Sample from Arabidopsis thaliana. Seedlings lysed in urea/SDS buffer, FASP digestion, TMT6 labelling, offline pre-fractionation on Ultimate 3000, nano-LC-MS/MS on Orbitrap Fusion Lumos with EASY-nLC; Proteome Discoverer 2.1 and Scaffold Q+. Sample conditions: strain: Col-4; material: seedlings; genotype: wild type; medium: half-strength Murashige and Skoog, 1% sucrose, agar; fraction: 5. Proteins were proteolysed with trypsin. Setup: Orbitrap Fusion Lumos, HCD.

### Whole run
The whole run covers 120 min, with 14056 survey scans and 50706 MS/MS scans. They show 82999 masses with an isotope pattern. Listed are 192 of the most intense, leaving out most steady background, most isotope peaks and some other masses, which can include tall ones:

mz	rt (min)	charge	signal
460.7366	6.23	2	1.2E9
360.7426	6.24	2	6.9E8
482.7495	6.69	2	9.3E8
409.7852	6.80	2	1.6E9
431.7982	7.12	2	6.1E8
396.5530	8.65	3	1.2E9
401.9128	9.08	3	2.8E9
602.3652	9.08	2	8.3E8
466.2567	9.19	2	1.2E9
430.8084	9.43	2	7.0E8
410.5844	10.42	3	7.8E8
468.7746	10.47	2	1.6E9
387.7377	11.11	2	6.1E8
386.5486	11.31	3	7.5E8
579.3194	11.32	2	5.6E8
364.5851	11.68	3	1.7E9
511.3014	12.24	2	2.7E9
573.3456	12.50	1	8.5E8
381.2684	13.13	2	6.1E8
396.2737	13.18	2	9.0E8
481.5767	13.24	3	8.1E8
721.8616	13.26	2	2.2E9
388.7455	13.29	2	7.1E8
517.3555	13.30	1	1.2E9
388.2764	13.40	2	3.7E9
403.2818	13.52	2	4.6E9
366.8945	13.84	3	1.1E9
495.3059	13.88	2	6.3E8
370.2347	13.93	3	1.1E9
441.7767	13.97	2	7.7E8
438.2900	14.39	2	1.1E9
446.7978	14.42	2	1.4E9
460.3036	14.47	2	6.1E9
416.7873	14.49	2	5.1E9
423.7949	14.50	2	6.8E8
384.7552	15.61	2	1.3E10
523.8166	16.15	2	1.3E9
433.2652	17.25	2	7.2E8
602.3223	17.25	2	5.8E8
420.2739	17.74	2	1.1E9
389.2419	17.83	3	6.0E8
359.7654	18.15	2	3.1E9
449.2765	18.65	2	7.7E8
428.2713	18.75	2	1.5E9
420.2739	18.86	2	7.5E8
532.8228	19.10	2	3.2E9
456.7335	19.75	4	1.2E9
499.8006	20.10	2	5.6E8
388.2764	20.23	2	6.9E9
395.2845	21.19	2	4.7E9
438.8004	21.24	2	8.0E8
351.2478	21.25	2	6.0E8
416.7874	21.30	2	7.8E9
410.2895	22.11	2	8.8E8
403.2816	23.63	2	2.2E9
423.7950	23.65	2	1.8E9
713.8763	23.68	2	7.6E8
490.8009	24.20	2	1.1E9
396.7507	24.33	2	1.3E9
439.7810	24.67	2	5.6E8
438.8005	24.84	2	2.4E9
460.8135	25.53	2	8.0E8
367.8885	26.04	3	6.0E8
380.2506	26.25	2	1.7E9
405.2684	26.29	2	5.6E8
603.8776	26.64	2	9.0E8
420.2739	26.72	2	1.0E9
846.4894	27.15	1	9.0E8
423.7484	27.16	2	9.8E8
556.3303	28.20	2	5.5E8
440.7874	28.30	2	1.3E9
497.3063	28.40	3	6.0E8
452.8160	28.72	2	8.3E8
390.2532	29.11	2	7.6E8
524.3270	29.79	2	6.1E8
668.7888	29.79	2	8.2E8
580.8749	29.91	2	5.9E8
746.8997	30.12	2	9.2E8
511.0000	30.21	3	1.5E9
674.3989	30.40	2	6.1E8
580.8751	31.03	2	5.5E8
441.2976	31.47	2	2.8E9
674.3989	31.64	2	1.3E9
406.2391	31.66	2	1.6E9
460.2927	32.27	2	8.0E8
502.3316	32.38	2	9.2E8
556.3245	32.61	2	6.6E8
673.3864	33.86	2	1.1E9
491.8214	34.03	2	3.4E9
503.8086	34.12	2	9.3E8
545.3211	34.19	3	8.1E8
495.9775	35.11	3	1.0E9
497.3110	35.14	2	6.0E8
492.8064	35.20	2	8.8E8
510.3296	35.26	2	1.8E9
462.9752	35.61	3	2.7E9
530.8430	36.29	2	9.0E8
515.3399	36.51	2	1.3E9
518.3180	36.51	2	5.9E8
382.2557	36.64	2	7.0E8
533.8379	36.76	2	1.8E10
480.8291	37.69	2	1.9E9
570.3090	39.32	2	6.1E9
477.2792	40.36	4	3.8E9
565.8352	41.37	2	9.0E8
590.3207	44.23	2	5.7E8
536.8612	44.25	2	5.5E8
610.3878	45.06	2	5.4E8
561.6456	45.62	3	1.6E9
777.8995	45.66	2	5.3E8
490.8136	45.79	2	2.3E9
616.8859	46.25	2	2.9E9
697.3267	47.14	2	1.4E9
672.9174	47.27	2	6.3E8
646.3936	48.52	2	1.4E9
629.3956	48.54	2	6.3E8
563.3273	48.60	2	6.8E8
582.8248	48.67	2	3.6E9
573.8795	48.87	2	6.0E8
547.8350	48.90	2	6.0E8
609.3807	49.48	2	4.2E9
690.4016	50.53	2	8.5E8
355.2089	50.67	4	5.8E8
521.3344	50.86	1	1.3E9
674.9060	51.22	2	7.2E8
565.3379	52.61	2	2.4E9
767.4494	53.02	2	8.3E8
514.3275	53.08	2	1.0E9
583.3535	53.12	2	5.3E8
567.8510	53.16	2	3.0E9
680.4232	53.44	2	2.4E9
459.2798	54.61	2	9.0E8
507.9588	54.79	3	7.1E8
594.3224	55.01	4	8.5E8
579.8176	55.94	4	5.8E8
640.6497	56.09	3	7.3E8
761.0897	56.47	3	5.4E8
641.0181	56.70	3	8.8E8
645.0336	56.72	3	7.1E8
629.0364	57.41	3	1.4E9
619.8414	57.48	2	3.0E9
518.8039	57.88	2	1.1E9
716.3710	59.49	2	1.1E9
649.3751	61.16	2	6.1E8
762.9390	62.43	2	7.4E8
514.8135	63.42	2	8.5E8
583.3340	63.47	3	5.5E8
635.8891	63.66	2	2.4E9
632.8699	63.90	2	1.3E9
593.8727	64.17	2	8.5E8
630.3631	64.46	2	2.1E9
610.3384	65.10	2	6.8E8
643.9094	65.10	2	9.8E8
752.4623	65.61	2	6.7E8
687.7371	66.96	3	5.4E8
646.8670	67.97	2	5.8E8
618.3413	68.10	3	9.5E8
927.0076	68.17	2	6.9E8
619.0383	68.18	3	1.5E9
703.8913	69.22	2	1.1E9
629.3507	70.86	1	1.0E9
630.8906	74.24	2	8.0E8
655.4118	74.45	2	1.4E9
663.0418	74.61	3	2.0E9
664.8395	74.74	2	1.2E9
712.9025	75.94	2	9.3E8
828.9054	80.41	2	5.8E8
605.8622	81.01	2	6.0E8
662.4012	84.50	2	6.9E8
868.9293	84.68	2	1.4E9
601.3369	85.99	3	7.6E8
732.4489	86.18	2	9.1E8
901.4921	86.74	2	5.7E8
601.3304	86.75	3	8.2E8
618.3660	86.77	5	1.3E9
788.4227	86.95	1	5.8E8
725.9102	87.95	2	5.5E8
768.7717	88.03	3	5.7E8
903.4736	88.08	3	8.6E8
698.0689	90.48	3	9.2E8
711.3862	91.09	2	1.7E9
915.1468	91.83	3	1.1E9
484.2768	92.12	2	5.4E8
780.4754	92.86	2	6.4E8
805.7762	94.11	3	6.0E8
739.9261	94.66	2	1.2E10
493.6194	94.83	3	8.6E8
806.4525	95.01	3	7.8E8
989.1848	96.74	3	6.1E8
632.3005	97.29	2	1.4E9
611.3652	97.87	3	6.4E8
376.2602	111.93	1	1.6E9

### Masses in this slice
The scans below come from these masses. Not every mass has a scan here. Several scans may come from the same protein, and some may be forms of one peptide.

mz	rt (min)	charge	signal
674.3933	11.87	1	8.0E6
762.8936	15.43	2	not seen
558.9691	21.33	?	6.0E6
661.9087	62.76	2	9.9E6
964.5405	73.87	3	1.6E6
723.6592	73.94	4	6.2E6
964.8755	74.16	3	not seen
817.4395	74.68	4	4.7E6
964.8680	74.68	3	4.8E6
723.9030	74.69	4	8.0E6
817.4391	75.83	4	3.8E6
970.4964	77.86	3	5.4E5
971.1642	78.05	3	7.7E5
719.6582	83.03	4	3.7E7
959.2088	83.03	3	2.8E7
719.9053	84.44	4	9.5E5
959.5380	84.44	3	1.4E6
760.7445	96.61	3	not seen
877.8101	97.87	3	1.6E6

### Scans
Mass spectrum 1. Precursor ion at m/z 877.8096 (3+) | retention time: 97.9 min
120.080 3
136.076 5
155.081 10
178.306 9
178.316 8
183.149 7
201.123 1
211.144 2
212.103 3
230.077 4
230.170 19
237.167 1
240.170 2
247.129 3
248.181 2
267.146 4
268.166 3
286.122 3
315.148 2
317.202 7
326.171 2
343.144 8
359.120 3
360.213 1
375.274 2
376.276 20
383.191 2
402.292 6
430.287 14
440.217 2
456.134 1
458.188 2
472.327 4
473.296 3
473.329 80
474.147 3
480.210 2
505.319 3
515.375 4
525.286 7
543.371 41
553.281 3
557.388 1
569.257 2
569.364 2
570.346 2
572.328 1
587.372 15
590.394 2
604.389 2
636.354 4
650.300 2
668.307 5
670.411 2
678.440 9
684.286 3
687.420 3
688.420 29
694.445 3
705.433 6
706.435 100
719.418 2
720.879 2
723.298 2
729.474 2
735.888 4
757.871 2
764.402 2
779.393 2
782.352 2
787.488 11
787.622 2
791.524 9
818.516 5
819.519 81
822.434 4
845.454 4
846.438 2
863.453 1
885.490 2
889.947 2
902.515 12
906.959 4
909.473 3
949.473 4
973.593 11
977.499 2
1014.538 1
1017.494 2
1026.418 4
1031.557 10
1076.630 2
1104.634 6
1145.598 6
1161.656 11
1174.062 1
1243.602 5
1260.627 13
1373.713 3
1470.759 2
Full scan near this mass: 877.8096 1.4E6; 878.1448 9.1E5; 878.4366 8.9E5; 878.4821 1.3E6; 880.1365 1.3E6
Peptide: [TMT6plex]-SILYIPGMGPLN[Deamidated]NEDVTNPK[TMT6plex] (prob. 0.90) / [TMT6plex]-SILYIPGMGPLNN[Deamidated]EDVTNPK[TMT6plex] (prob. 0.05)
Localization is not certain.
Source protein: Heat shock protein 90-5, chloroplastic (HSP90-5, Q9SIF2)
Ions assigned, assuming the first:
imm. Y 136.076
internal-PG 155.081
internal-IP-28 183.149
internal-VT 201.123
internal-IP 211.144
internal-NP 212.103
internal-N[Deamidated]N 230.077
tag ion 230.170
y_2(2+) 237.167
internal-IPG 268.166
internal-PGM 286.122
b_1 317.202
internal-PLN[Deamidated] 326.171
internal-PGMG 343.144
internal-N[Deamidated]NE 359.120
y_1 376.276
internal-GPLN[Deamidated] 383.191
a_2 402.292
b_2 430.287
internal-PLN[Deamidated]N 440.217
internal-NEDV 458.188
y_2 473.329
internal-N[Deamidated]NED 474.147
a_3 515.375
b_3 543.371
internal-PGMGPL 553.281
internal-PLN[Deamidated]NE 569.257
y_3-18 569.364
y_3-17 570.346
y_3 587.372
y_4-18 670.411
a_4 678.440
internal-PLN[Deamidated]NED 684.286
y_4 688.420
b_4 706.435
y_11(2+) 735.888
y_12(2+) 764.402
y_5 787.488
a_5 791.524
b_5 819.519
y_6-17 885.490
y_6 902.515
y_15(2+) 906.959
b_7 973.593
y_7-17 1014.538
y_7 1031.557
b_8 1104.634
y_8 1145.598
b_9 1161.656
y_9-17 1243.602
y_9 1260.627
y_10 1373.713
y_11 1470.759

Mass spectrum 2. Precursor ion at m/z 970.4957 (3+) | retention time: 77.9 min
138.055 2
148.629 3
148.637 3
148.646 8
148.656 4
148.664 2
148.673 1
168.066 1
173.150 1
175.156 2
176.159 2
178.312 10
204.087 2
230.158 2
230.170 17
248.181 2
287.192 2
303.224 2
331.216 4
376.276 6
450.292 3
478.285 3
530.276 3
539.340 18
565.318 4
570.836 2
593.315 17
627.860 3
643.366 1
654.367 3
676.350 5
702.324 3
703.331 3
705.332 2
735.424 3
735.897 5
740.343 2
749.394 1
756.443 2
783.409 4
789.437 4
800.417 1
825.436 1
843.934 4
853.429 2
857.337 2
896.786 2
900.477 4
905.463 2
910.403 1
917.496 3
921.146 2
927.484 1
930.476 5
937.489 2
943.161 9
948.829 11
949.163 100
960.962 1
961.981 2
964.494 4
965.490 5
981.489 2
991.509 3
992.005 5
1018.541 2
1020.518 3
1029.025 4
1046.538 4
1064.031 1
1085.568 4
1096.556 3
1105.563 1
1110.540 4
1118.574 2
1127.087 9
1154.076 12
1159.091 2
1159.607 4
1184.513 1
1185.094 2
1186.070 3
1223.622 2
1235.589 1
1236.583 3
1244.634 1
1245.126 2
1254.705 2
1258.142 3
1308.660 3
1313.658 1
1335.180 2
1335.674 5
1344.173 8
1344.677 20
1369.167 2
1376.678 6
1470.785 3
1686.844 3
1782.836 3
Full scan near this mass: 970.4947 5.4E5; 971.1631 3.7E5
Peptide: [TMT6plex]-TFDM[Oxidation]IQEISESENK[TMT6plex]EDYK[TMT6plex] (prob. 0.99)
Source protein: Heat shock protein 90-5, chloroplastic (HSP90-5, Q9SIF2)
Ions assigned:
tag ion 230.170
a_1 303.224
b_1 331.216
y_1 376.276
a_2 450.292
b_2 478.285
y_2 539.340
a_3 565.318
y_5(2+) 570.836
b_3 593.315
y_6(2+) 627.860
y_3 654.367
b_4-64 676.350
y_8(2+) 735.897
b_4 740.343
y_4 783.409
b_5-64 789.437
y_9(2+) 800.417
a_5 825.436
y_10(2+) 843.934
b_5 853.429
y_11(2+) 900.477
b_6-64 917.496
precursor-64(3+) 949.163
precursor-18(3+) 964.494
b_6 981.489
y_13-17(2+) 1020.518
y_13(2+) 1029.025
b_7-64 1046.538
b_14(2+) 1064.031
y_14(2+) 1085.568
b_7 1110.540
y_15-64(2+) 1127.087
y_15(2+) 1159.091
b_16(2+) 1186.070
b_8 1223.622
y_6 1254.705
y_8 1470.785
y_10 1686.844

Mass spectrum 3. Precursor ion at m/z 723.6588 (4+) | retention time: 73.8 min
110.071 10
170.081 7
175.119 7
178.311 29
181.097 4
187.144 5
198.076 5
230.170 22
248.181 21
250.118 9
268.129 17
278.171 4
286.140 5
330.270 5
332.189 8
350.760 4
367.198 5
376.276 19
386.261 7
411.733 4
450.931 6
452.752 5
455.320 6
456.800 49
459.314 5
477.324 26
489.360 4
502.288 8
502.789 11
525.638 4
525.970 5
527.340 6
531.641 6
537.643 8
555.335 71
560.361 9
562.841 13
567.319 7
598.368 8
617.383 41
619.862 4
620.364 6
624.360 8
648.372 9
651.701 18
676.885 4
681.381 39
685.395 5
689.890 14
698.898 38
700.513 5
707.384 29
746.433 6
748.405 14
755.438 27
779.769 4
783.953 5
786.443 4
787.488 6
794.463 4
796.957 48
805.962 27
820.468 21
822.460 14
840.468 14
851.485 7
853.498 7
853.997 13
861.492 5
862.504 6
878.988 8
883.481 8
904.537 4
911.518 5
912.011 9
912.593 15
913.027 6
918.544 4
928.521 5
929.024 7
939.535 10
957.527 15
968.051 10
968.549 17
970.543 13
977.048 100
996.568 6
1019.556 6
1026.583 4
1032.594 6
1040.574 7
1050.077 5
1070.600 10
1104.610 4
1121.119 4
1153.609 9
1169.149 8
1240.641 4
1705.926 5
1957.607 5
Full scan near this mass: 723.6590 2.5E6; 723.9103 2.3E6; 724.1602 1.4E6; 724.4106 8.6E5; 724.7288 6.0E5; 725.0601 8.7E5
Peptide: [TMT6plex]-IK[TMT6plex]PDPDNGTITITDTGIGM[Oxidation]TK[TMT6plex] (prob. 0.99)
Source protein: Heat shock protein 90-5, chloroplastic (HSP90-5, Q9SIF2)
Ions assigned:
tag ion 230.170
y_4-18(2+) 332.189
b_2(2+) 350.760
y_1 376.276
b_4(2+) 456.800
y_2-18 459.314
y_2 477.324
y_3-64 560.361
b_6(2+) 562.841
y_4-64 617.383
b_7(2+) 619.862
y_3 624.360
b_8(2+) 648.372
y_4 681.381
b_9-18(2+) 689.890
b_9(2+) 698.898
b_2 700.513
b_10-18(2+) 746.433
b_10(2+) 755.438
y_6-64 787.488
y_5 794.463
b_11-18(2+) 796.957
b_11(2+) 805.962
y_6 851.485
b_12-18(2+) 853.498
b_12-17(2+) 853.997
b_12(2+) 862.504
b_4 912.593
b_13(2+) 913.027
b_14(2+) 970.543
b_16-18(2+) 1040.574
y_9-64 1104.610

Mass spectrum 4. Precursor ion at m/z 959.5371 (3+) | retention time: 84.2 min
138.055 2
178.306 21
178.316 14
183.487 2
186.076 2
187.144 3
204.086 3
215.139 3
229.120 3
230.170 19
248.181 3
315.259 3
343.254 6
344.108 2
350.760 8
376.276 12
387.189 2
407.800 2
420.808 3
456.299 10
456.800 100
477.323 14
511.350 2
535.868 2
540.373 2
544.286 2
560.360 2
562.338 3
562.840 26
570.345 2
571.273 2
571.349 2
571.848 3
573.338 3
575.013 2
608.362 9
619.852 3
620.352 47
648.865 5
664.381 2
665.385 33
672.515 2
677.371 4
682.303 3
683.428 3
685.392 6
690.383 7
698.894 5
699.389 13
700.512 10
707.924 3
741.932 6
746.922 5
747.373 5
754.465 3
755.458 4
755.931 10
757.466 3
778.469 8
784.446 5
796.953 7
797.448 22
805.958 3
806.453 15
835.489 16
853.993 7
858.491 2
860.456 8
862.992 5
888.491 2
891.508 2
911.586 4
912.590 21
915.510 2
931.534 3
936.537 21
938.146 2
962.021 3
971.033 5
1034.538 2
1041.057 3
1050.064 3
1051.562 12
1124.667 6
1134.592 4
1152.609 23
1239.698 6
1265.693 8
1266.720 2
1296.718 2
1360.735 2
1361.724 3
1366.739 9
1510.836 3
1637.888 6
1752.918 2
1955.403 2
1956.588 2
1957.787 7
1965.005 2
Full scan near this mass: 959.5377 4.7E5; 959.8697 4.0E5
Against scan 3, the neutral mass is about 15.02 Da lighter. The peaks in common include scan 3's b_2, b_2(2+), b_4, b_4(2+), b_6(2+), y_1 and y_2.
Peptide: [TMT6plex]-IK[TMT6plex]PDPDN[Deamidated]GTITITDTGIGMTK[TMT6plex] (prob. 0.99)
Source protein: Heat shock protein 90-5, chloroplastic (HSP90-5, Q9SIF2)
Ions assigned:
internal-TI-28 187.144
internal-TI 215.139
tag ion 230.170
a_1 315.259
b_1 343.254
b_2(2+) 350.760
y_1 376.276
internal-N[Deamidated]GTI 387.189
b_4(2+) 456.800
y_2 477.323
b_6(2+) 562.840
internal-K[TMT6plex]PD 570.345
y_3 608.362
b_7(2+) 620.352
b_8(2+) 648.865
y_4 665.385
a_2 672.515
b_9-18(2+) 690.383
b_9(2+) 699.389
b_2 700.512
b_10-18(2+) 746.922
b_10(2+) 755.931
y_5 778.469
b_11-18(2+) 797.448
b_11(2+) 806.453
y_6 835.489
b_12-18(2+) 853.993
b_12(2+) 862.992
b_4 912.590
y_7 936.537
b_14-18(2+) 962.021
b_14(2+) 971.033
y_8-17 1034.538
b_16-18(2+) 1041.057
b_16(2+) 1050.064
y_8 1051.562
b_6 1124.667
y_9-18 1134.592
y_9 1152.609
b_7 1239.698
y_10 1265.693
b_8 1296.718
y_11 1366.739
b_10 1510.836
y_14 1637.888
y_15 1752.918
y_17 1965.005

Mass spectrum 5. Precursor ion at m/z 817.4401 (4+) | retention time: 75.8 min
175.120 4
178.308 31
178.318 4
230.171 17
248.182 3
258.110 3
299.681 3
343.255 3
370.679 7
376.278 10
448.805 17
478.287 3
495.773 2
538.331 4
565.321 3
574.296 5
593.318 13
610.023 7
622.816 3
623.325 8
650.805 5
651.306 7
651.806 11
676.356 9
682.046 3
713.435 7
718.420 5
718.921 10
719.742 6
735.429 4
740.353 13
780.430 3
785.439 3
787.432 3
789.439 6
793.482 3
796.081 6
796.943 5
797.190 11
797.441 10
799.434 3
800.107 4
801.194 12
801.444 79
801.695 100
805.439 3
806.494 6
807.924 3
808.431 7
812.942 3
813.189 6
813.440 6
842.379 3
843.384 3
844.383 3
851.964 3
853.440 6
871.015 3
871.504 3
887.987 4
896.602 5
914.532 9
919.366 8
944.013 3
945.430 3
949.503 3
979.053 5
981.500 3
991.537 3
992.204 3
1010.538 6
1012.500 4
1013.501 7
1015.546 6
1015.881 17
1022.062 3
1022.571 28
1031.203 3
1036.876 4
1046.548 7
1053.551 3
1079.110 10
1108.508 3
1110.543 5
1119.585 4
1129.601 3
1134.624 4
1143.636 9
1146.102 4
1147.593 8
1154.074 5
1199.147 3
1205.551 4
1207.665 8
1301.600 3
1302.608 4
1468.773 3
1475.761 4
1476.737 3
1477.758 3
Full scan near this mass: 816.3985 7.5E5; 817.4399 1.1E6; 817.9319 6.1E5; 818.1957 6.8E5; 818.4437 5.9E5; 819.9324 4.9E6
Relative to scan 2, the neutral mass is about 357.27 Da heavier. Shared peaks include scan 2's b_2, b_3, b_4, b_5, b_6, b_7 and y_1. Moved by the same mass, divided by the ion's charge: scan 2's y_2 to 896.602 (y_3 here), y_6(2+) to 806.494 (y_7(2+) here), y_8(2+) to 914.532 (y_9(2+) here), y_9(2+) to 979.053 (y_10(2+) here), y_10(2+) to 1022.571 (y_11(2+) here).
Peptide: [TMT6plex]-TFDM[Oxidation]IQEISESENK[TMT6plex]EDYK[TMT6plex]K[TMT6plex] (prob. 0.99)
Source protein: Heat shock protein 90-5, chloroplastic (HSP90-5, Q9SIF2)
Ions assigned:
tag ion 230.171
y_1 376.278
y_3(2+) 448.805
b_2 478.287
a_3 565.321
b_3 593.318
y_9(3+) 610.023
b_4-64 676.356
y_11(3+) 682.046
y_12(3+) 719.742
b_4 740.353
b_5-64 789.439
precursor-64(4+) 801.444
precursor-64(4+) M+1 801.695
y_14(3+) 805.439
y_7(2+) 806.494
precursor-18(4+) 812.942
precursor-17(4+) 813.189
precursor-17(4+) M+1 813.440
b_5 853.440
y_8(2+) 871.015
y_3 896.602
y_9(2+) 914.532
y_10(2+) 979.053
b_6 981.500
y_11(2+) 1022.571
b_7-64 1046.548
y_12(2+) 1079.110
b_7 1110.543
y_13-18(2+) 1134.624
y_13(2+) 1143.636
y_14-17(2+) 1199.147
y_14(2+) 1207.665
y_18(2+) 1468.773

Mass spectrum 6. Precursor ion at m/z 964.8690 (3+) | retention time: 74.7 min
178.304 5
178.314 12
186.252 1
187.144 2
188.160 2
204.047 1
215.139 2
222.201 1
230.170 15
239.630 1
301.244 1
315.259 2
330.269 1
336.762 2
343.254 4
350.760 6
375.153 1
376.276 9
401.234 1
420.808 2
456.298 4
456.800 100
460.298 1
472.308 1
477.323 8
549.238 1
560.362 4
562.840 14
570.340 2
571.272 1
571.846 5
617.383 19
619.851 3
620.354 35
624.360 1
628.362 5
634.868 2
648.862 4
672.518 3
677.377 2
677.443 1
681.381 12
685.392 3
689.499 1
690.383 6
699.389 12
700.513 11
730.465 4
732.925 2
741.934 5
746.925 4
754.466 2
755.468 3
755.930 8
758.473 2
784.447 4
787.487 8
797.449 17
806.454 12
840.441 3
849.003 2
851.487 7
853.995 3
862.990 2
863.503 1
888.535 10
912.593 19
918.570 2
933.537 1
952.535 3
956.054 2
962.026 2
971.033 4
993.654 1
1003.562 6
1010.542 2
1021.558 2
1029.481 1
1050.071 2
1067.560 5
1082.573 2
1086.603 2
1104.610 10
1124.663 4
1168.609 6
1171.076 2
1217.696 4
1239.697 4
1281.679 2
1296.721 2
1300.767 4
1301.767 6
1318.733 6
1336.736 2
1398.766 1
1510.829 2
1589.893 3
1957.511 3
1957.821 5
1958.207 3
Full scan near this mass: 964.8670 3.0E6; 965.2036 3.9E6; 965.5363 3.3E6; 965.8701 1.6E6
Compared with scan 3, this peptide measures about 0.98 Da heavier. The peaks in common include scan 3's b_4, b_4(2+), b_6(2+), y_1, y_2, y_3, y_4 and y_6. Moved by the same mass, divided by the ion's charge: scan 3's b_7(2+) to 620.354, b_8(2+) to 648.862, b_9(2+) to 699.389, b_10(2+) to 755.930, b_11(2+) to 806.454.
Peptide: [TMT6plex]-IK[TMT6plex]PDPDN[Deamidated]GTITITDTGIGM[Oxidation]TK[TMT6plex] (prob. 0.99)
Source protein: Heat shock protein 90-5, chloroplastic (HSP90-5, Q9SIF2)
Ions assigned:
internal-TI-28 187.144
internal-TI 215.139
tag ion 230.170
a_1 315.259
b_1 343.254
b_2(2+) 350.760
internal-TDTG 375.153
y_1 376.276
b_4(2+) 456.800
y_2-17 460.298
y_2 477.323
y_3-64 560.362
b_6(2+) 562.840
y_4-64 617.383
b_7(2+) 620.354
y_3 624.360
b_8(2+) 648.862
a_2 672.518
y_4 681.381
b_9-18(2+) 690.383
b_9(2+) 699.389
b_2 700.513
y_5-64 730.465
b_10-18(2+) 746.925
b_10(2+) 755.930
y_6-64 787.487
b_11-18(2+) 797.449
b_11(2+) 806.454
y_6 851.487
b_12-18(2+) 853.995
b_12(2+) 862.990
y_7-64 888.535
b_4 912.593
y_7 952.535
b_14-18(2+) 962.026
b_14(2+) 971.033
y_8-64 1003.562
b_15(2+) 1021.558
b_16(2+) 1050.071
y_8 1067.560
y_9-64 1104.610
b_6 1124.663
y_9 1168.609
y_10-64 1217.696
b_7 1239.697
b_8 1296.721
y_14-64 1589.893

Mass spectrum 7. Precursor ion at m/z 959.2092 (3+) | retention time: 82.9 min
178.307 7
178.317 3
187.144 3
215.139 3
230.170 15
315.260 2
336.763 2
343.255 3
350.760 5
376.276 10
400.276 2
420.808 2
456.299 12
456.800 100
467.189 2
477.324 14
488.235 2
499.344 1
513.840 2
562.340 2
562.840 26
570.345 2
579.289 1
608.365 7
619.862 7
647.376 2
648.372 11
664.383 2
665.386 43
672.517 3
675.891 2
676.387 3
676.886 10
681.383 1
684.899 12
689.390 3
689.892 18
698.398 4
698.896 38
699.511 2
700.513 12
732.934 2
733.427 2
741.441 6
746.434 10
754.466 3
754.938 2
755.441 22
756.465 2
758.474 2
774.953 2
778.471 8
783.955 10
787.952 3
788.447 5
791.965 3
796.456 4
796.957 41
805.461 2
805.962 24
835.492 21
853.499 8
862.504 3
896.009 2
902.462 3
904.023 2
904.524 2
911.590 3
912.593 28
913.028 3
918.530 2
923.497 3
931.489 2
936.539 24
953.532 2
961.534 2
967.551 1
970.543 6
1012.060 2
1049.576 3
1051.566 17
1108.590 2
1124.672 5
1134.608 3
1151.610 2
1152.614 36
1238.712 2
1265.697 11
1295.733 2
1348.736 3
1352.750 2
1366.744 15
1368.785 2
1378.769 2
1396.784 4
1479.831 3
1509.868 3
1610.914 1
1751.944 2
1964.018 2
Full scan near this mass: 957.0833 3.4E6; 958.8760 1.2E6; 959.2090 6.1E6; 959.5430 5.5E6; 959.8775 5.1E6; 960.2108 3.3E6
Against scan 4, this peptide measures about 0.98 Da lighter. Shared peaks include that scan's y_4, y_5, y_6, y_7, y_8, y_9, y_10 and y_11. Shifted by that mass, divided by the ion's charge: that scan's b_7 to 1238.712, b_7(2+) to 619.862, b_8 to 1295.733, b_8(2+) to 648.372, b_9(2+) to 698.896.
Peptide: [TMT6plex]-IK[TMT6plex]PDPDNGTITITDTGIGMTK[TMT6plex] (prob. 0.99)
Source protein: Heat shock protein 90-5, chloroplastic (HSP90-5, Q9SIF2)
Ions assigned:
internal-TI-28 187.144
internal-TI 215.139
tag ion 230.170
a_1 315.260
b_1 343.255
b_2(2+) 350.760
y_1 376.276
b_4(2+) 456.800
y_2 477.324
b_6(2+) 562.840
internal-K[TMT6plex]PD 570.345
y_3 608.365
b_7(2+) 619.862
y_4-18 647.376
b_8(2+) 648.372
y_4 665.386
a_2 672.517
b_9-18(2+) 689.892
b_9(2+) 698.896
b_2 700.513
b_10-18(2+) 746.434
b_10(2+) 755.441
y_5 778.471
b_11-18(2+) 796.957
b_11(2+) 805.962
y_6 835.492
b_12-18(2+) 853.499
b_12(2+) 862.504
b_13-18(2+) 904.023
b_13-18(2+) M+1 904.524
b_4 912.593
b_13(2+) 913.028
y_7-18 918.530
y_7 936.539
precursor-17(3+) 953.532
b_14-18(2+) 961.534
b_14(2+) 970.543
b_15-18(2+) 1012.060
b_16(2+) 1049.576
y_8 1051.566
b_6 1124.672
y_9 1152.614
b_7 1238.712
y_10 1265.697
b_8 1295.733
y_11-18 1348.736
y_11 1366.744
a_9 1368.785
b_9-18 1378.769
b_9 1396.784
y_12 1479.831
b_10 1509.868
b_11 1610.914
y_15 1751.944
y_17 1964.018

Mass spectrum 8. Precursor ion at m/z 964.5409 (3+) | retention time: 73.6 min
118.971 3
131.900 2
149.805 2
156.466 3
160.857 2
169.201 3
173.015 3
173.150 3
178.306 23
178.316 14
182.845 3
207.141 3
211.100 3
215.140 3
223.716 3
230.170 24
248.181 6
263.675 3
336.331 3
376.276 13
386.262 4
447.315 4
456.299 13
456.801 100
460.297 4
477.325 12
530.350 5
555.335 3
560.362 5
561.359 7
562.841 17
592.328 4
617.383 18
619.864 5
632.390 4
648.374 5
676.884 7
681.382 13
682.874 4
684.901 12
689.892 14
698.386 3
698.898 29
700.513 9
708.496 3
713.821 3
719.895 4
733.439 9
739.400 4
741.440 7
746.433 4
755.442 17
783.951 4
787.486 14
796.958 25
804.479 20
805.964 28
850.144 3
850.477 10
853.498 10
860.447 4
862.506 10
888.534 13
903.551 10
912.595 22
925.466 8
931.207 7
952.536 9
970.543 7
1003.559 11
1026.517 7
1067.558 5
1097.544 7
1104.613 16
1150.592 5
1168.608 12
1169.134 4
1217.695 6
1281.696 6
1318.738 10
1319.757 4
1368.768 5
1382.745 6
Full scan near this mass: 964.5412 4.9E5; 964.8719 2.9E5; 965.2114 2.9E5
Same neutral mass as scan 3, at another charge and at about the same time. Recurring here: that scan's b_9(2+), b_10(2+), b_11(2+), b_12(2+), b_14(2+), y_1, y_2 and y_4.
Peptide: [TMT6plex]-IK[TMT6plex]PDPDNGTITITDTGIGM[Oxidation]TK[TMT6plex] (prob. 0.99)
Source protein: Heat shock protein 90-5, chloroplastic (HSP90-5, Q9SIF2)
Ions assigned:
internal-TI 215.140
tag ion 230.170
y_1 376.276
b_4(2+) 456.801
y_2-17 460.297
y_2 477.325
y_3-64 560.362
b_6(2+) 562.841
y_4-64 617.383
b_7(2+) 619.864
b_8(2+) 648.374
y_4 681.382
y_11-18(2+) 682.874
b_9-18(2+) 689.892
b_9(2+) 698.898
b_2 700.513
b_10-18(2+) 746.433
b_10(2+) 755.442
y_6-64 787.486
b_11-18(2+) 796.958
b_11(2+) 805.964
b_12-18(2+) 853.498
b_12(2+) 862.506
y_7-64 888.534
b_4 912.595
y_7 952.536
b_14(2+) 970.543
y_8-64 1003.559
y_8 1067.558
y_9-64 1104.613
y_9-18 1150.592
y_9 1168.608
y_10-64 1217.695
y_10 1281.696
y_11-64 1318.738
y_11 1382.745

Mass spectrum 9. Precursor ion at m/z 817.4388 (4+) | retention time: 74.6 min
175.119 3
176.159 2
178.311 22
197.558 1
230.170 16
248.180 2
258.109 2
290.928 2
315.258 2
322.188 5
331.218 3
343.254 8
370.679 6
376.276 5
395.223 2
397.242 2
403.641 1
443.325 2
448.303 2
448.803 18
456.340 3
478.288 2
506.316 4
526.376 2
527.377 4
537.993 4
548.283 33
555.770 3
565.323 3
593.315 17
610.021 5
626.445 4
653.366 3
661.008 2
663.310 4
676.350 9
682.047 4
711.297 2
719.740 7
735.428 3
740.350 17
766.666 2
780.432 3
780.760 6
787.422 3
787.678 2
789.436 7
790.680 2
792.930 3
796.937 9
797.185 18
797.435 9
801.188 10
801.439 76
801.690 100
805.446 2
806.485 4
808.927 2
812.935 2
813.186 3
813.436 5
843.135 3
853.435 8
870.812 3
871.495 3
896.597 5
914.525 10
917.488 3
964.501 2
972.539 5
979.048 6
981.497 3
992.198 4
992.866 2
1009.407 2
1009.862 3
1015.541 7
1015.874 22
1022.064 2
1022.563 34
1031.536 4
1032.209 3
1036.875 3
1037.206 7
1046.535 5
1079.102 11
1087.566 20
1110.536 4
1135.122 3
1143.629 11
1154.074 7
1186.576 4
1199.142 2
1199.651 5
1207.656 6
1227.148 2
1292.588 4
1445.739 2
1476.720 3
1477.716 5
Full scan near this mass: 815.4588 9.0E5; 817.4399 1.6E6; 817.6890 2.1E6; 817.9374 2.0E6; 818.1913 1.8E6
Same precursor as scan 5. Shared peaks include scan 5's y_10(2+), y_11(2+), y_11(3+), y_12(2+), y_12(3+), y_13(2+), y_14(2+) and y_14(3+).
Peptide: [TMT6plex]-TFDM[Oxidation]IQEISESENK[TMT6plex]EDYK[TMT6plex]K[TMT6plex] (prob. 0.99)
Source protein: Heat shock protein 90-5, chloroplastic (HSP90-5, Q9SIF2)
Ions assigned:
tag ion 230.170
b_1 331.218
y_1 376.276
y_3(2+) 448.803
b_2 478.288
y_4(2+) 506.316
y_7(3+) 537.993
a_3 565.323
b_3 593.315
y_9(3+) 610.021
b_4-64 676.350
y_11(3+) 682.047
y_12(3+) 719.740
b_4 740.350
b_5-64 789.436
precursor-64(4+) 801.439
precursor-64(4+) M+1 801.690
y_14(3+) 805.446
y_7(2+) 806.485
precursor-18(4+) 812.935
precursor-17(4+) 813.186
precursor-17(4+) M+1 813.436
y_15(3+) 843.135
b_5 853.435
y_3 896.597
y_9(2+) 914.525
b_18(3+) 964.501
y_10(2+) 979.048
b_6 981.497
y_11(2+) 1022.563
b_7-64 1046.535
y_12(2+) 1079.102
b_7 1110.536
y_13-17(2+) 1135.122
y_13(2+) 1143.629
y_14-17(2+) 1199.142
y_14-17(2+) M+1 1199.651
y_14(2+) 1207.656
Probably mixed in: [TMT6plex]-IIAVC[Carbamidomethyl]ADDPEFR, 2+, precursor 817.93. Ions: y_1 175.119, y_2 322.188, b_2 456.340, b_3 527.377, y_4 548.283, b_4 626.445, y_5 663.310, b_7 972.539, y_8 1009.407, b_8 1087.566

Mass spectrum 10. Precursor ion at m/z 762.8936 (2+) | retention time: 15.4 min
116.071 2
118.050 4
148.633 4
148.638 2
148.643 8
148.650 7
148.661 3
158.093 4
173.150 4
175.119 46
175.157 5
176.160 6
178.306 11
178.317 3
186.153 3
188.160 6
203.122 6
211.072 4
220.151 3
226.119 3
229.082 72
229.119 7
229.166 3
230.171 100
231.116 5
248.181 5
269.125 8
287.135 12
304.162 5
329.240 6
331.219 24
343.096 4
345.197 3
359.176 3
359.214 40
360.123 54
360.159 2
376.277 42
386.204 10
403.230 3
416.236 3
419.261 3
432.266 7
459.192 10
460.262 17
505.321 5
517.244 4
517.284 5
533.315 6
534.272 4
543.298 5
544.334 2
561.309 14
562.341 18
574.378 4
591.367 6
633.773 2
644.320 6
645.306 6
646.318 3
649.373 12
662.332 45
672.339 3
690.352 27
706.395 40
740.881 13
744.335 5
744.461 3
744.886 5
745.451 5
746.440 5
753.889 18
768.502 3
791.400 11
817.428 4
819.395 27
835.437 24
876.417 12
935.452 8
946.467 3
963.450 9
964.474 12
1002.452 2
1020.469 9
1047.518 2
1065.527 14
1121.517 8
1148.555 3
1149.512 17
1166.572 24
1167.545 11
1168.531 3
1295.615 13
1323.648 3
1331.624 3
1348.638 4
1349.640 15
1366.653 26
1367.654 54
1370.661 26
Peptide: [TMT6plex]-ETTEEGSGEK[TMT6plex] (prob. 0.99)
Source protein: Heat shock protein 90-5, chloroplastic (HSP90-5, Q9SIF2)
Ions assigned:
tag ion 230.171
a_1 331.219
b_1 359.214
y_1 376.277
a_2 432.266
b_2 460.262
y_2 505.321
a_3 533.315
b_3-18 543.298
y_3-18 544.334
b_3 561.309
y_3 562.341
y_4 649.373
b_4-18 672.339
b_4 690.352
y_5 706.395
precursor-18(2+) 753.889
a_5 791.400
y_6-18 817.428
b_5 819.395
y_6 835.437
b_6 876.417
a_7 935.452
y_7-18 946.467
b_7 963.450
y_7 964.474
b_8-18 1002.452
b_8 1020.469
y_8-18 1047.518
y_8 1065.527
a_9 1121.517
y_9-18 1148.555
b_9 1149.512
y_9 1166.572

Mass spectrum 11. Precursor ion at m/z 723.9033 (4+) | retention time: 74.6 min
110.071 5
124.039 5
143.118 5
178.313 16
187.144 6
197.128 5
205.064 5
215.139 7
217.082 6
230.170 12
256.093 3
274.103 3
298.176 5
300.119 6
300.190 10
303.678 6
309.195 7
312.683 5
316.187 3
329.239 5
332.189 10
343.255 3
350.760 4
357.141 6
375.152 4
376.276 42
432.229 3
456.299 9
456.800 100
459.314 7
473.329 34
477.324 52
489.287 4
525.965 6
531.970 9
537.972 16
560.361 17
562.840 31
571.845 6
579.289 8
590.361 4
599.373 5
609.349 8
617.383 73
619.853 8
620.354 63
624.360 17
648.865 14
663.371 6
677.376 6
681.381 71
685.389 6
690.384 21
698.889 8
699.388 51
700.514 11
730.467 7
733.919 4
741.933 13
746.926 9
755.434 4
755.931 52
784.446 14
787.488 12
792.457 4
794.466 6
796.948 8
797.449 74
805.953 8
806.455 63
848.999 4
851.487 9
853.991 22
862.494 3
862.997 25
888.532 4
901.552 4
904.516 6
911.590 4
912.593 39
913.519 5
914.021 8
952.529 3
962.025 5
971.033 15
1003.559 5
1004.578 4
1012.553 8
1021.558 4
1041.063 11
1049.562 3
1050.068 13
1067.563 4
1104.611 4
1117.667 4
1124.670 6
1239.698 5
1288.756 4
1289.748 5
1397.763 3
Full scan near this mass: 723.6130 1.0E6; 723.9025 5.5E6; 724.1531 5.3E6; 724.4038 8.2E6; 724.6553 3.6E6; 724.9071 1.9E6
The same neutral mass as scan 6, in a different charge state and at about the same time. Recurring here: that scan's b_16(2+), y_1, y_2, y_3, y_4, y_6, y_7 and y_8.
Peptide: [TMT6plex]-IK[TMT6plex]PDPDN[Deamidated]GTITITDTGIGM[Oxidation]TK[TMT6plex] (prob. 0.99)
Source protein: Heat shock protein 90-5, chloroplastic (HSP90-5, Q9SIF2)
Ions assigned:
internal-TI-28 187.144
internal-TI-18 197.128
internal-GM[Oxidation] 205.064
internal-TI 215.139
internal-TD 217.082
tag ion 230.170
internal-N[Deamidated]GT-18 256.093
internal-N[Deamidated]GT 274.103
internal-TIT-18 298.176
y_3-18(2+) 303.678
y_3(2+) 312.683
internal-TIT 316.187
y_4-18(2+) 332.189
b_1 343.255
b_2(2+) 350.760
internal-TDTG 375.152
y_1 376.276
b_4(2+) 456.800
y_2-18 459.314
y_2 477.324
y_3-64 560.361
b_6(2+) 562.840
y_4-64 617.383
b_7(2+) 620.354
y_3 624.360
b_8(2+) 648.865
y_4-18 663.371
y_4 681.381
b_9-18(2+) 690.384
b_9(2+) 699.388
b_2 700.514
y_5-64 730.467
b_10-18(2+) 746.926
b_10(2+) 755.931
y_6-64 787.488
y_5 794.466
b_11-18(2+) 797.449
b_11(2+) 806.455
y_6 851.487
b_12-18(2+) 853.991
b_12(2+) 862.997
y_7-64 888.532
b_13-18(2+) 904.516
b_4 912.593
b_13(2+) 913.519
b_13(2+) M+1 914.021
y_7 952.529
b_14-18(2+) 962.025
b_14(2+) 971.033
y_8-64 1003.559
b_15-18(2+) 1012.553
b_15(2+) 1021.558
b_16-18(2+) 1041.063
b_16(2+) 1050.068
y_8 1067.563
y_9-64 1104.611
b_6 1124.670
b_7 1239.698
b_9 1397.763

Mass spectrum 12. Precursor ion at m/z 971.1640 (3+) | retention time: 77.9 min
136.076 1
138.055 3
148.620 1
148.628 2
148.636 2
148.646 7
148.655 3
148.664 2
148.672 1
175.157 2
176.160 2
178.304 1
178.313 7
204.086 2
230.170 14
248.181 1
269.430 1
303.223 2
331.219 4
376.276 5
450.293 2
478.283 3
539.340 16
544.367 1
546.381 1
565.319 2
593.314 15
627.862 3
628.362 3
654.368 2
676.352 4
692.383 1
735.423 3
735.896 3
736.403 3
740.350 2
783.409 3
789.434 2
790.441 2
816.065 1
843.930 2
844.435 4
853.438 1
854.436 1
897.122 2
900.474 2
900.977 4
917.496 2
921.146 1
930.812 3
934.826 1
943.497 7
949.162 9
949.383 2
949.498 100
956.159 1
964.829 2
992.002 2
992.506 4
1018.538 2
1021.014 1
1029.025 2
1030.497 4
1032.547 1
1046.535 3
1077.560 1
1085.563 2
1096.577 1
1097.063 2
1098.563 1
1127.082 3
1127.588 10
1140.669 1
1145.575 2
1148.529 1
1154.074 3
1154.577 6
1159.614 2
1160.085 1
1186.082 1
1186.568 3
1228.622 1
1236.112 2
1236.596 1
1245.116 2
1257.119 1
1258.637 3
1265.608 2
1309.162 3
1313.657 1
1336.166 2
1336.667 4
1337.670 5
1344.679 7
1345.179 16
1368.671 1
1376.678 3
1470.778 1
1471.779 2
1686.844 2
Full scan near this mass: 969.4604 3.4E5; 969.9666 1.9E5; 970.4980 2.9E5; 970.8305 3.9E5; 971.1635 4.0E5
Peptide: [TMT6plex]-TFDM[Oxidation]IQEISESENK[TMT6plex]EDYK[TMT6plex] picked at isotope +2 (prob. 0.99)
Source protein: Heat shock protein 90-5, chloroplastic (HSP90-5, Q9SIF2)
Ions assigned:
imm. Y 136.076
tag ion 230.170
a_1 303.223
b_1 331.219
y_1 376.276
a_2 450.293
b_2 478.283
y_2 539.340
a_3 565.319
b_3 593.314
y_6(2+) 627.862
y_6(2+) M+1 628.362
y_3 654.368
b_4-64 676.352
y_7(2+) 692.383
y_8(2+) 735.896
y_8(2+) M+1 736.403
b_4 740.350
y_4 783.409
b_5-64 789.434
b_5-64 M+1 790.441
y_10(2+) 843.930
y_10(2+) M+1 844.435
b_5 853.438
b_5 M+1 854.436
y_11(2+) 900.474
y_11(2+) M+1 900.977
b_6-64 917.496
precursor-64(3+) 949.162
precursor-64(3+) M+1 949.498
precursor-17(3+) 964.829
y_13(2+) 1029.025
b_7-64 1046.535
y_14(2+) 1085.563
y_5 1140.669
b_8-64 1159.614
b_16(2+) 1186.082
y_8 1470.778
y_8 M+1 1471.779
y_10 1686.844

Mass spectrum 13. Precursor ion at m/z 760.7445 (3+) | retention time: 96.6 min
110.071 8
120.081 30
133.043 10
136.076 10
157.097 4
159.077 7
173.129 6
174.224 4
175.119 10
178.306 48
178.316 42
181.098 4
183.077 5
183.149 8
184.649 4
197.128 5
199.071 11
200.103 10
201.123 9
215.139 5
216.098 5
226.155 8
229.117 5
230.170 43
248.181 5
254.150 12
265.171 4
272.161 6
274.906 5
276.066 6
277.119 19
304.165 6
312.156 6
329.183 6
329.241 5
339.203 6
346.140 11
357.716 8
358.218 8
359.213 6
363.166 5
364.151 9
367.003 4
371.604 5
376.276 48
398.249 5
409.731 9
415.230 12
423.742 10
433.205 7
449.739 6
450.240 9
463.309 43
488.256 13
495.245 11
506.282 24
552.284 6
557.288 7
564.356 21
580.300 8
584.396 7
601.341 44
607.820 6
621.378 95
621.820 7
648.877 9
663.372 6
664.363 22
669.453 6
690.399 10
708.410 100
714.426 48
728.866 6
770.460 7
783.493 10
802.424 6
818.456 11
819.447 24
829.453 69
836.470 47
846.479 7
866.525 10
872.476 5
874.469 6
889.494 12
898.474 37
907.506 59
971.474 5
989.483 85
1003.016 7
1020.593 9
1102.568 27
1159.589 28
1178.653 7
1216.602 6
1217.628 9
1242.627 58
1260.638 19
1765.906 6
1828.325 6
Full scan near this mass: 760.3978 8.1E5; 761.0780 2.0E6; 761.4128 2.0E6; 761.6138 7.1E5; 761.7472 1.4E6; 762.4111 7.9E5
Peptide: [TMT6plex]-EELIDC[Carbamidomethyl]LGTIAQSGTSK[TMT6plex] (prob. 0.99)
Source protein: Heat shock protein 90-5, chloroplastic (HSP90-5, Q9SIF2)
Ions assigned:
imm. C(cam) 133.043
internal-GT 159.077
internal-TI-18 197.128
internal-AQ 200.103
internal-ID-28 201.123
internal-TI 215.139
internal-QS 216.098
internal-ID 229.117
tag ion 230.170
internal-LGT-18 254.150
internal-LGT 272.161
internal-DC[Carbamidomethyl] 276.066
b_1 359.213
y_1 376.276
y_6-18(2+) 409.731
y_2 463.309
b_2 488.256
y_3 564.356
b_3 601.341
y_4 621.378
y_5-18 690.399
y_5 708.410
b_4 714.426
y_6-18 818.456
y_6-17 819.447
b_5 829.453
y_6 836.470
y_7-18 889.494
y_7 907.506
b_6-18 971.474
b_6 989.483
y_8 1020.593
b_7 1102.568
b_8 1159.589
y_10 1178.653
b_9-18 1242.627
b_9 1260.638

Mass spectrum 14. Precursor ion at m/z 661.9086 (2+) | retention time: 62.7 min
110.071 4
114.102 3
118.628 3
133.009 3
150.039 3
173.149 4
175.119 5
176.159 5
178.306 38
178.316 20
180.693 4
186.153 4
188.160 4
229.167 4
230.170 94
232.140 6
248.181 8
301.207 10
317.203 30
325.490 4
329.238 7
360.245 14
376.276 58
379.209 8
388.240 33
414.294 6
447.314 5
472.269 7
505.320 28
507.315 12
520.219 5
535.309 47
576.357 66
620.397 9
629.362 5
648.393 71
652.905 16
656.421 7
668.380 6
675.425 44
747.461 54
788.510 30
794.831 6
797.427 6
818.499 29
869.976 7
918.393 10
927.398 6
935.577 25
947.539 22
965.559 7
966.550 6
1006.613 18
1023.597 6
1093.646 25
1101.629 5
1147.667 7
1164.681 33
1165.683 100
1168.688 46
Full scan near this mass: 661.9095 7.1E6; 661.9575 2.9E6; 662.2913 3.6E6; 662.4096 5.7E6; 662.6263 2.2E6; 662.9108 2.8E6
Peptide: [TMT6plex]-SAFLVAEK[TMT6plex] (prob. 0.99)
Source protein: Heat shock protein 90-5, chloroplastic (HSP90-5, Q9SIF2)
Ions assigned:
tag ion 230.170
b_1 317.203
a_2 360.245
y_1 376.276
b_2 388.240
y_2 505.320
a_3 507.315
b_3 535.309
y_3 576.357
a_4 620.397
b_4 648.393
precursor-18(2+) 652.905
y_4 675.425
b_5 747.461
y_5 788.510
b_6 818.499
y_6 935.577
b_7 947.539
y_7 1006.613

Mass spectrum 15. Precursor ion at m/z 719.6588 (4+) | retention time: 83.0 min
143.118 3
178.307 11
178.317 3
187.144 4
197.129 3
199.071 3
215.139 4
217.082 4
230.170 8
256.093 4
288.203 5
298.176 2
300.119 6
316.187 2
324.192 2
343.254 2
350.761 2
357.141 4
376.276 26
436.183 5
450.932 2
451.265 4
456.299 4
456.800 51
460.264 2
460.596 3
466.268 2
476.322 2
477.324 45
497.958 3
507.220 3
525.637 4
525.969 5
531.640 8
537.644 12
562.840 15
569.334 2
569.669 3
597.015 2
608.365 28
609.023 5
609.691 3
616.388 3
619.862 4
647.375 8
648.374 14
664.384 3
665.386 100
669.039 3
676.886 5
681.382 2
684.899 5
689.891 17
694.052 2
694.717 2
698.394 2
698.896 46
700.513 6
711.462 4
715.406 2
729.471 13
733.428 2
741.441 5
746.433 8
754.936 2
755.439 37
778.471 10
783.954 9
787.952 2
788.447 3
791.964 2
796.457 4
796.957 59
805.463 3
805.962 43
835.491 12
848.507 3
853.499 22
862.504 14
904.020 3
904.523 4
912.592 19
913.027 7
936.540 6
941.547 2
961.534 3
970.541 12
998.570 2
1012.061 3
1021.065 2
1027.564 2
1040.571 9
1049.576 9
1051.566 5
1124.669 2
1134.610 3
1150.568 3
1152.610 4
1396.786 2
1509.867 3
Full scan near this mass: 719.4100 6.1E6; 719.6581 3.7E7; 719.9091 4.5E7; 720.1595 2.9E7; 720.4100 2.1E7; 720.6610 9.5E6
The same neutral mass as scan 7, in a different charge state and at about the same time. The peaks in common include scan 7's y_2, y_3, y_4, y_5, y_6, y_7, y_8 and y_9.
Peptide: [TMT6plex]-IK[TMT6plex]PDPDNGTITITDTGIGMTK[TMT6plex] (prob. 0.99)
Source protein: Heat shock protein 90-5, chloroplastic (HSP90-5, Q9SIF2)
Ions assigned:
internal-TI-28 187.144
internal-TI-18 197.129
internal-TD-18 199.071
internal-TI 215.139
internal-TD 217.082
tag ion 230.170
internal-TIT-18 298.176
internal-TIT 316.187
y_4-18(2+) 324.192
b_1 343.254
b_2(2+) 350.761
y_1 376.276
b_4(2+) 456.800
y_7-17(2+) 460.264
y_2 477.324
b_6(2+) 562.840
y_3 608.365
b_7(2+) 619.862
y_4-18 647.375
b_8(2+) 648.374
y_4 665.386
b_9-18(2+) 689.891
b_9(2+) 698.896
b_2 700.513
precursor-17(4+) 715.406
b_10-18(2+) 746.433
b_10(2+) 755.439
y_5 778.471
b_11-18(2+) 796.957
b_11(2+) 805.962
y_6 835.491
b_12-18(2+) 853.499
b_12(2+) 862.504
b_13-18(2+) 904.020
b_13-17(2+) 904.523
b_4 912.592
b_13(2+) 913.027
y_7 936.540
b_14-18(2+) 961.534
b_14(2+) 970.541
b_15-18(2+) 1012.061
b_15(2+) 1021.065
b_16-18(2+) 1040.571
b_16(2+) 1049.576
y_8 1051.566
b_6 1124.669
y_9 1152.610
b_9 1396.786
b_10 1509.867

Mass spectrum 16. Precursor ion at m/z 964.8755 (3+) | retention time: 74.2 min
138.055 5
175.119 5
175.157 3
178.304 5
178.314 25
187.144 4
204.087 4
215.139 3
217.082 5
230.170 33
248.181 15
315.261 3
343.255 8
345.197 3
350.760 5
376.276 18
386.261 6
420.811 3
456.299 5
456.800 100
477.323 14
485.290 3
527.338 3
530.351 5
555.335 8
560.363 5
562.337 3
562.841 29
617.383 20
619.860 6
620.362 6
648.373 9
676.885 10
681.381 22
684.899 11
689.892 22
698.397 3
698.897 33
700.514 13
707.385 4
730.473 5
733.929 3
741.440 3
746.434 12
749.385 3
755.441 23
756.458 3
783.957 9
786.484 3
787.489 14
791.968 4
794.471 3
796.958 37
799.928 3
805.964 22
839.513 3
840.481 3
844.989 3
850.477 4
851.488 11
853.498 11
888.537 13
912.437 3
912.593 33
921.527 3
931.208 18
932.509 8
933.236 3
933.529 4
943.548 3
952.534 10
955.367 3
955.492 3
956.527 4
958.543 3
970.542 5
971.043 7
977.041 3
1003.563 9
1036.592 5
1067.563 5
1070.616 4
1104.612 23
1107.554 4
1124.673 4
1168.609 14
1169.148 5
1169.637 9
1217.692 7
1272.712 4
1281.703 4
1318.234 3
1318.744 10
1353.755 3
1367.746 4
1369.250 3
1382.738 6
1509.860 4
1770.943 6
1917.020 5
Peptide: [TMT6plex]-IK[TMT6plex]PDPDNGTITITDTGIGM[Oxidation]TK[TMT6plex] picked at isotope +1 (prob. 0.99)
Source protein: Heat shock protein 90-5, chloroplastic (HSP90-5, Q9SIF2)
Ions assigned:
internal-TI-28 187.144
internal-TI 215.139
internal-TD 217.082
tag ion 230.170
a_1 315.261
b_1 343.255
b_2(2+) 350.760
y_1 376.276
b_4(2+) 456.800
y_2 477.323
y_3-64 560.363
b_6(2+) 562.841
y_4-64 617.383
b_7(2+) 619.860
b_7(2+) M+1 620.362
b_8(2+) 648.373
y_4 681.381
b_9-18(2+) 689.892
b_9(2+) 698.897
b_2 700.514
b_10-18(2+) 746.434
b_10(2+) 755.441
y_6-64 787.489
y_5 794.471
b_11-18(2+) 796.958
b_11(2+) 805.964
y_6 851.488
b_12-18(2+) 853.498
y_7-64 888.537
b_4 912.593
y_7 952.534
precursor-18(3+) 958.543
b_14(2+) 970.542
b_14(2+) M+1 971.043
y_8-64 1003.563
y_8 1067.563
y_9-64 1104.612
b_6 1124.673
y_9 1168.609
y_10-64 1217.692
y_10 1281.703
y_11-64 1318.744
y_11 1382.738
b_10 1509.860

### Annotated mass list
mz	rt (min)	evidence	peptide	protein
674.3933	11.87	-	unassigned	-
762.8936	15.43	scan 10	[TMT6plex]-ETTEEGSGEK[TMT6plex]	HSP90-5
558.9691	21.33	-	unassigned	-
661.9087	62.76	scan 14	[TMT6plex]-SAFLVAEK[TMT6plex]	HSP90-5
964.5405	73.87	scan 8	[TMT6plex]-IK[TMT6plex]PDPDNGTITITDTGIGM[Oxidation]TK[TMT6plex]	HSP90-5
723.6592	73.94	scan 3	[TMT6plex]-IK[TMT6plex]PDPDNGTITITDTGIGM[Oxidation]TK[TMT6plex]	HSP90-5
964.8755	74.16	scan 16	[TMT6plex]-IK[TMT6plex]PDPDNGTITITDTGIGM[Oxidation]TK[TMT6plex] picked at isotope +1	HSP90-5
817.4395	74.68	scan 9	[TMT6plex]-TFDM[Oxidation]IQEISESENK[TMT6plex]EDYK[TMT6plex]K[TMT6plex]	HSP90-5
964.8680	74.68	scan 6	[TMT6plex]-IK[TMT6plex]PDPDN[Deamidated]GTITITDTGIGM[Oxidation]TK[TMT6plex]	HSP90-5
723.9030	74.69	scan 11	[TMT6plex]-IK[TMT6plex]PDPDN[Deamidated]GTITITDTGIGM[Oxidation]TK[TMT6plex]	HSP90-5
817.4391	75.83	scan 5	[TMT6plex]-TFDM[Oxidation]IQEISESENK[TMT6plex]EDYK[TMT6plex]K[TMT6plex]	HSP90-5
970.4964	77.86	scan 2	[TMT6plex]-TFDM[Oxidation]IQEISESENK[TMT6plex]EDYK[TMT6plex]	HSP90-5
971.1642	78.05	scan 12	[TMT6plex]-TFDM[Oxidation]IQEISESENK[TMT6plex]EDYK[TMT6plex] picked at isotope +2	HSP90-5
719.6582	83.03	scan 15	[TMT6plex]-IK[TMT6plex]PDPDNGTITITDTGIGMTK[TMT6plex]	HSP90-5
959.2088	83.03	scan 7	[TMT6plex]-IK[TMT6plex]PDPDNGTITITDTGIGMTK[TMT6plex]	HSP90-5
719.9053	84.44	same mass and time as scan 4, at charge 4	[TMT6plex]-IK[TMT6plex]PDPDN[Deamidated]GTITITDTGIGMTK[TMT6plex]	HSP90-5
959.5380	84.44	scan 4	[TMT6plex]-IK[TMT6plex]PDPDN[Deamidated]GTITITDTGIGMTK[TMT6plex]	HSP90-5
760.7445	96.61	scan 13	[TMT6plex]-EELIDC[Carbamidomethyl]LGTIAQSGTSK[TMT6plex]	HSP90-5
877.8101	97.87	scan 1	[TMT6plex]-SILYIPGMGPLN[Deamidated]NEDVTNPK[TMT6plex] (site uncertain)	HSP90-5

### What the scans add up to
- Scans 1, 2, 3, 4, 5, 6, 7, 8, 9, 10, 11, 12, 13, 14, 15 and 16: 7 peptides of Heat shock protein 90-5, chloroplastic (HSP90-5, Q9SIF2). These scans cover residues 69-78, 139-176, 203-210, 378-397 and 461-479 of its 780 residues.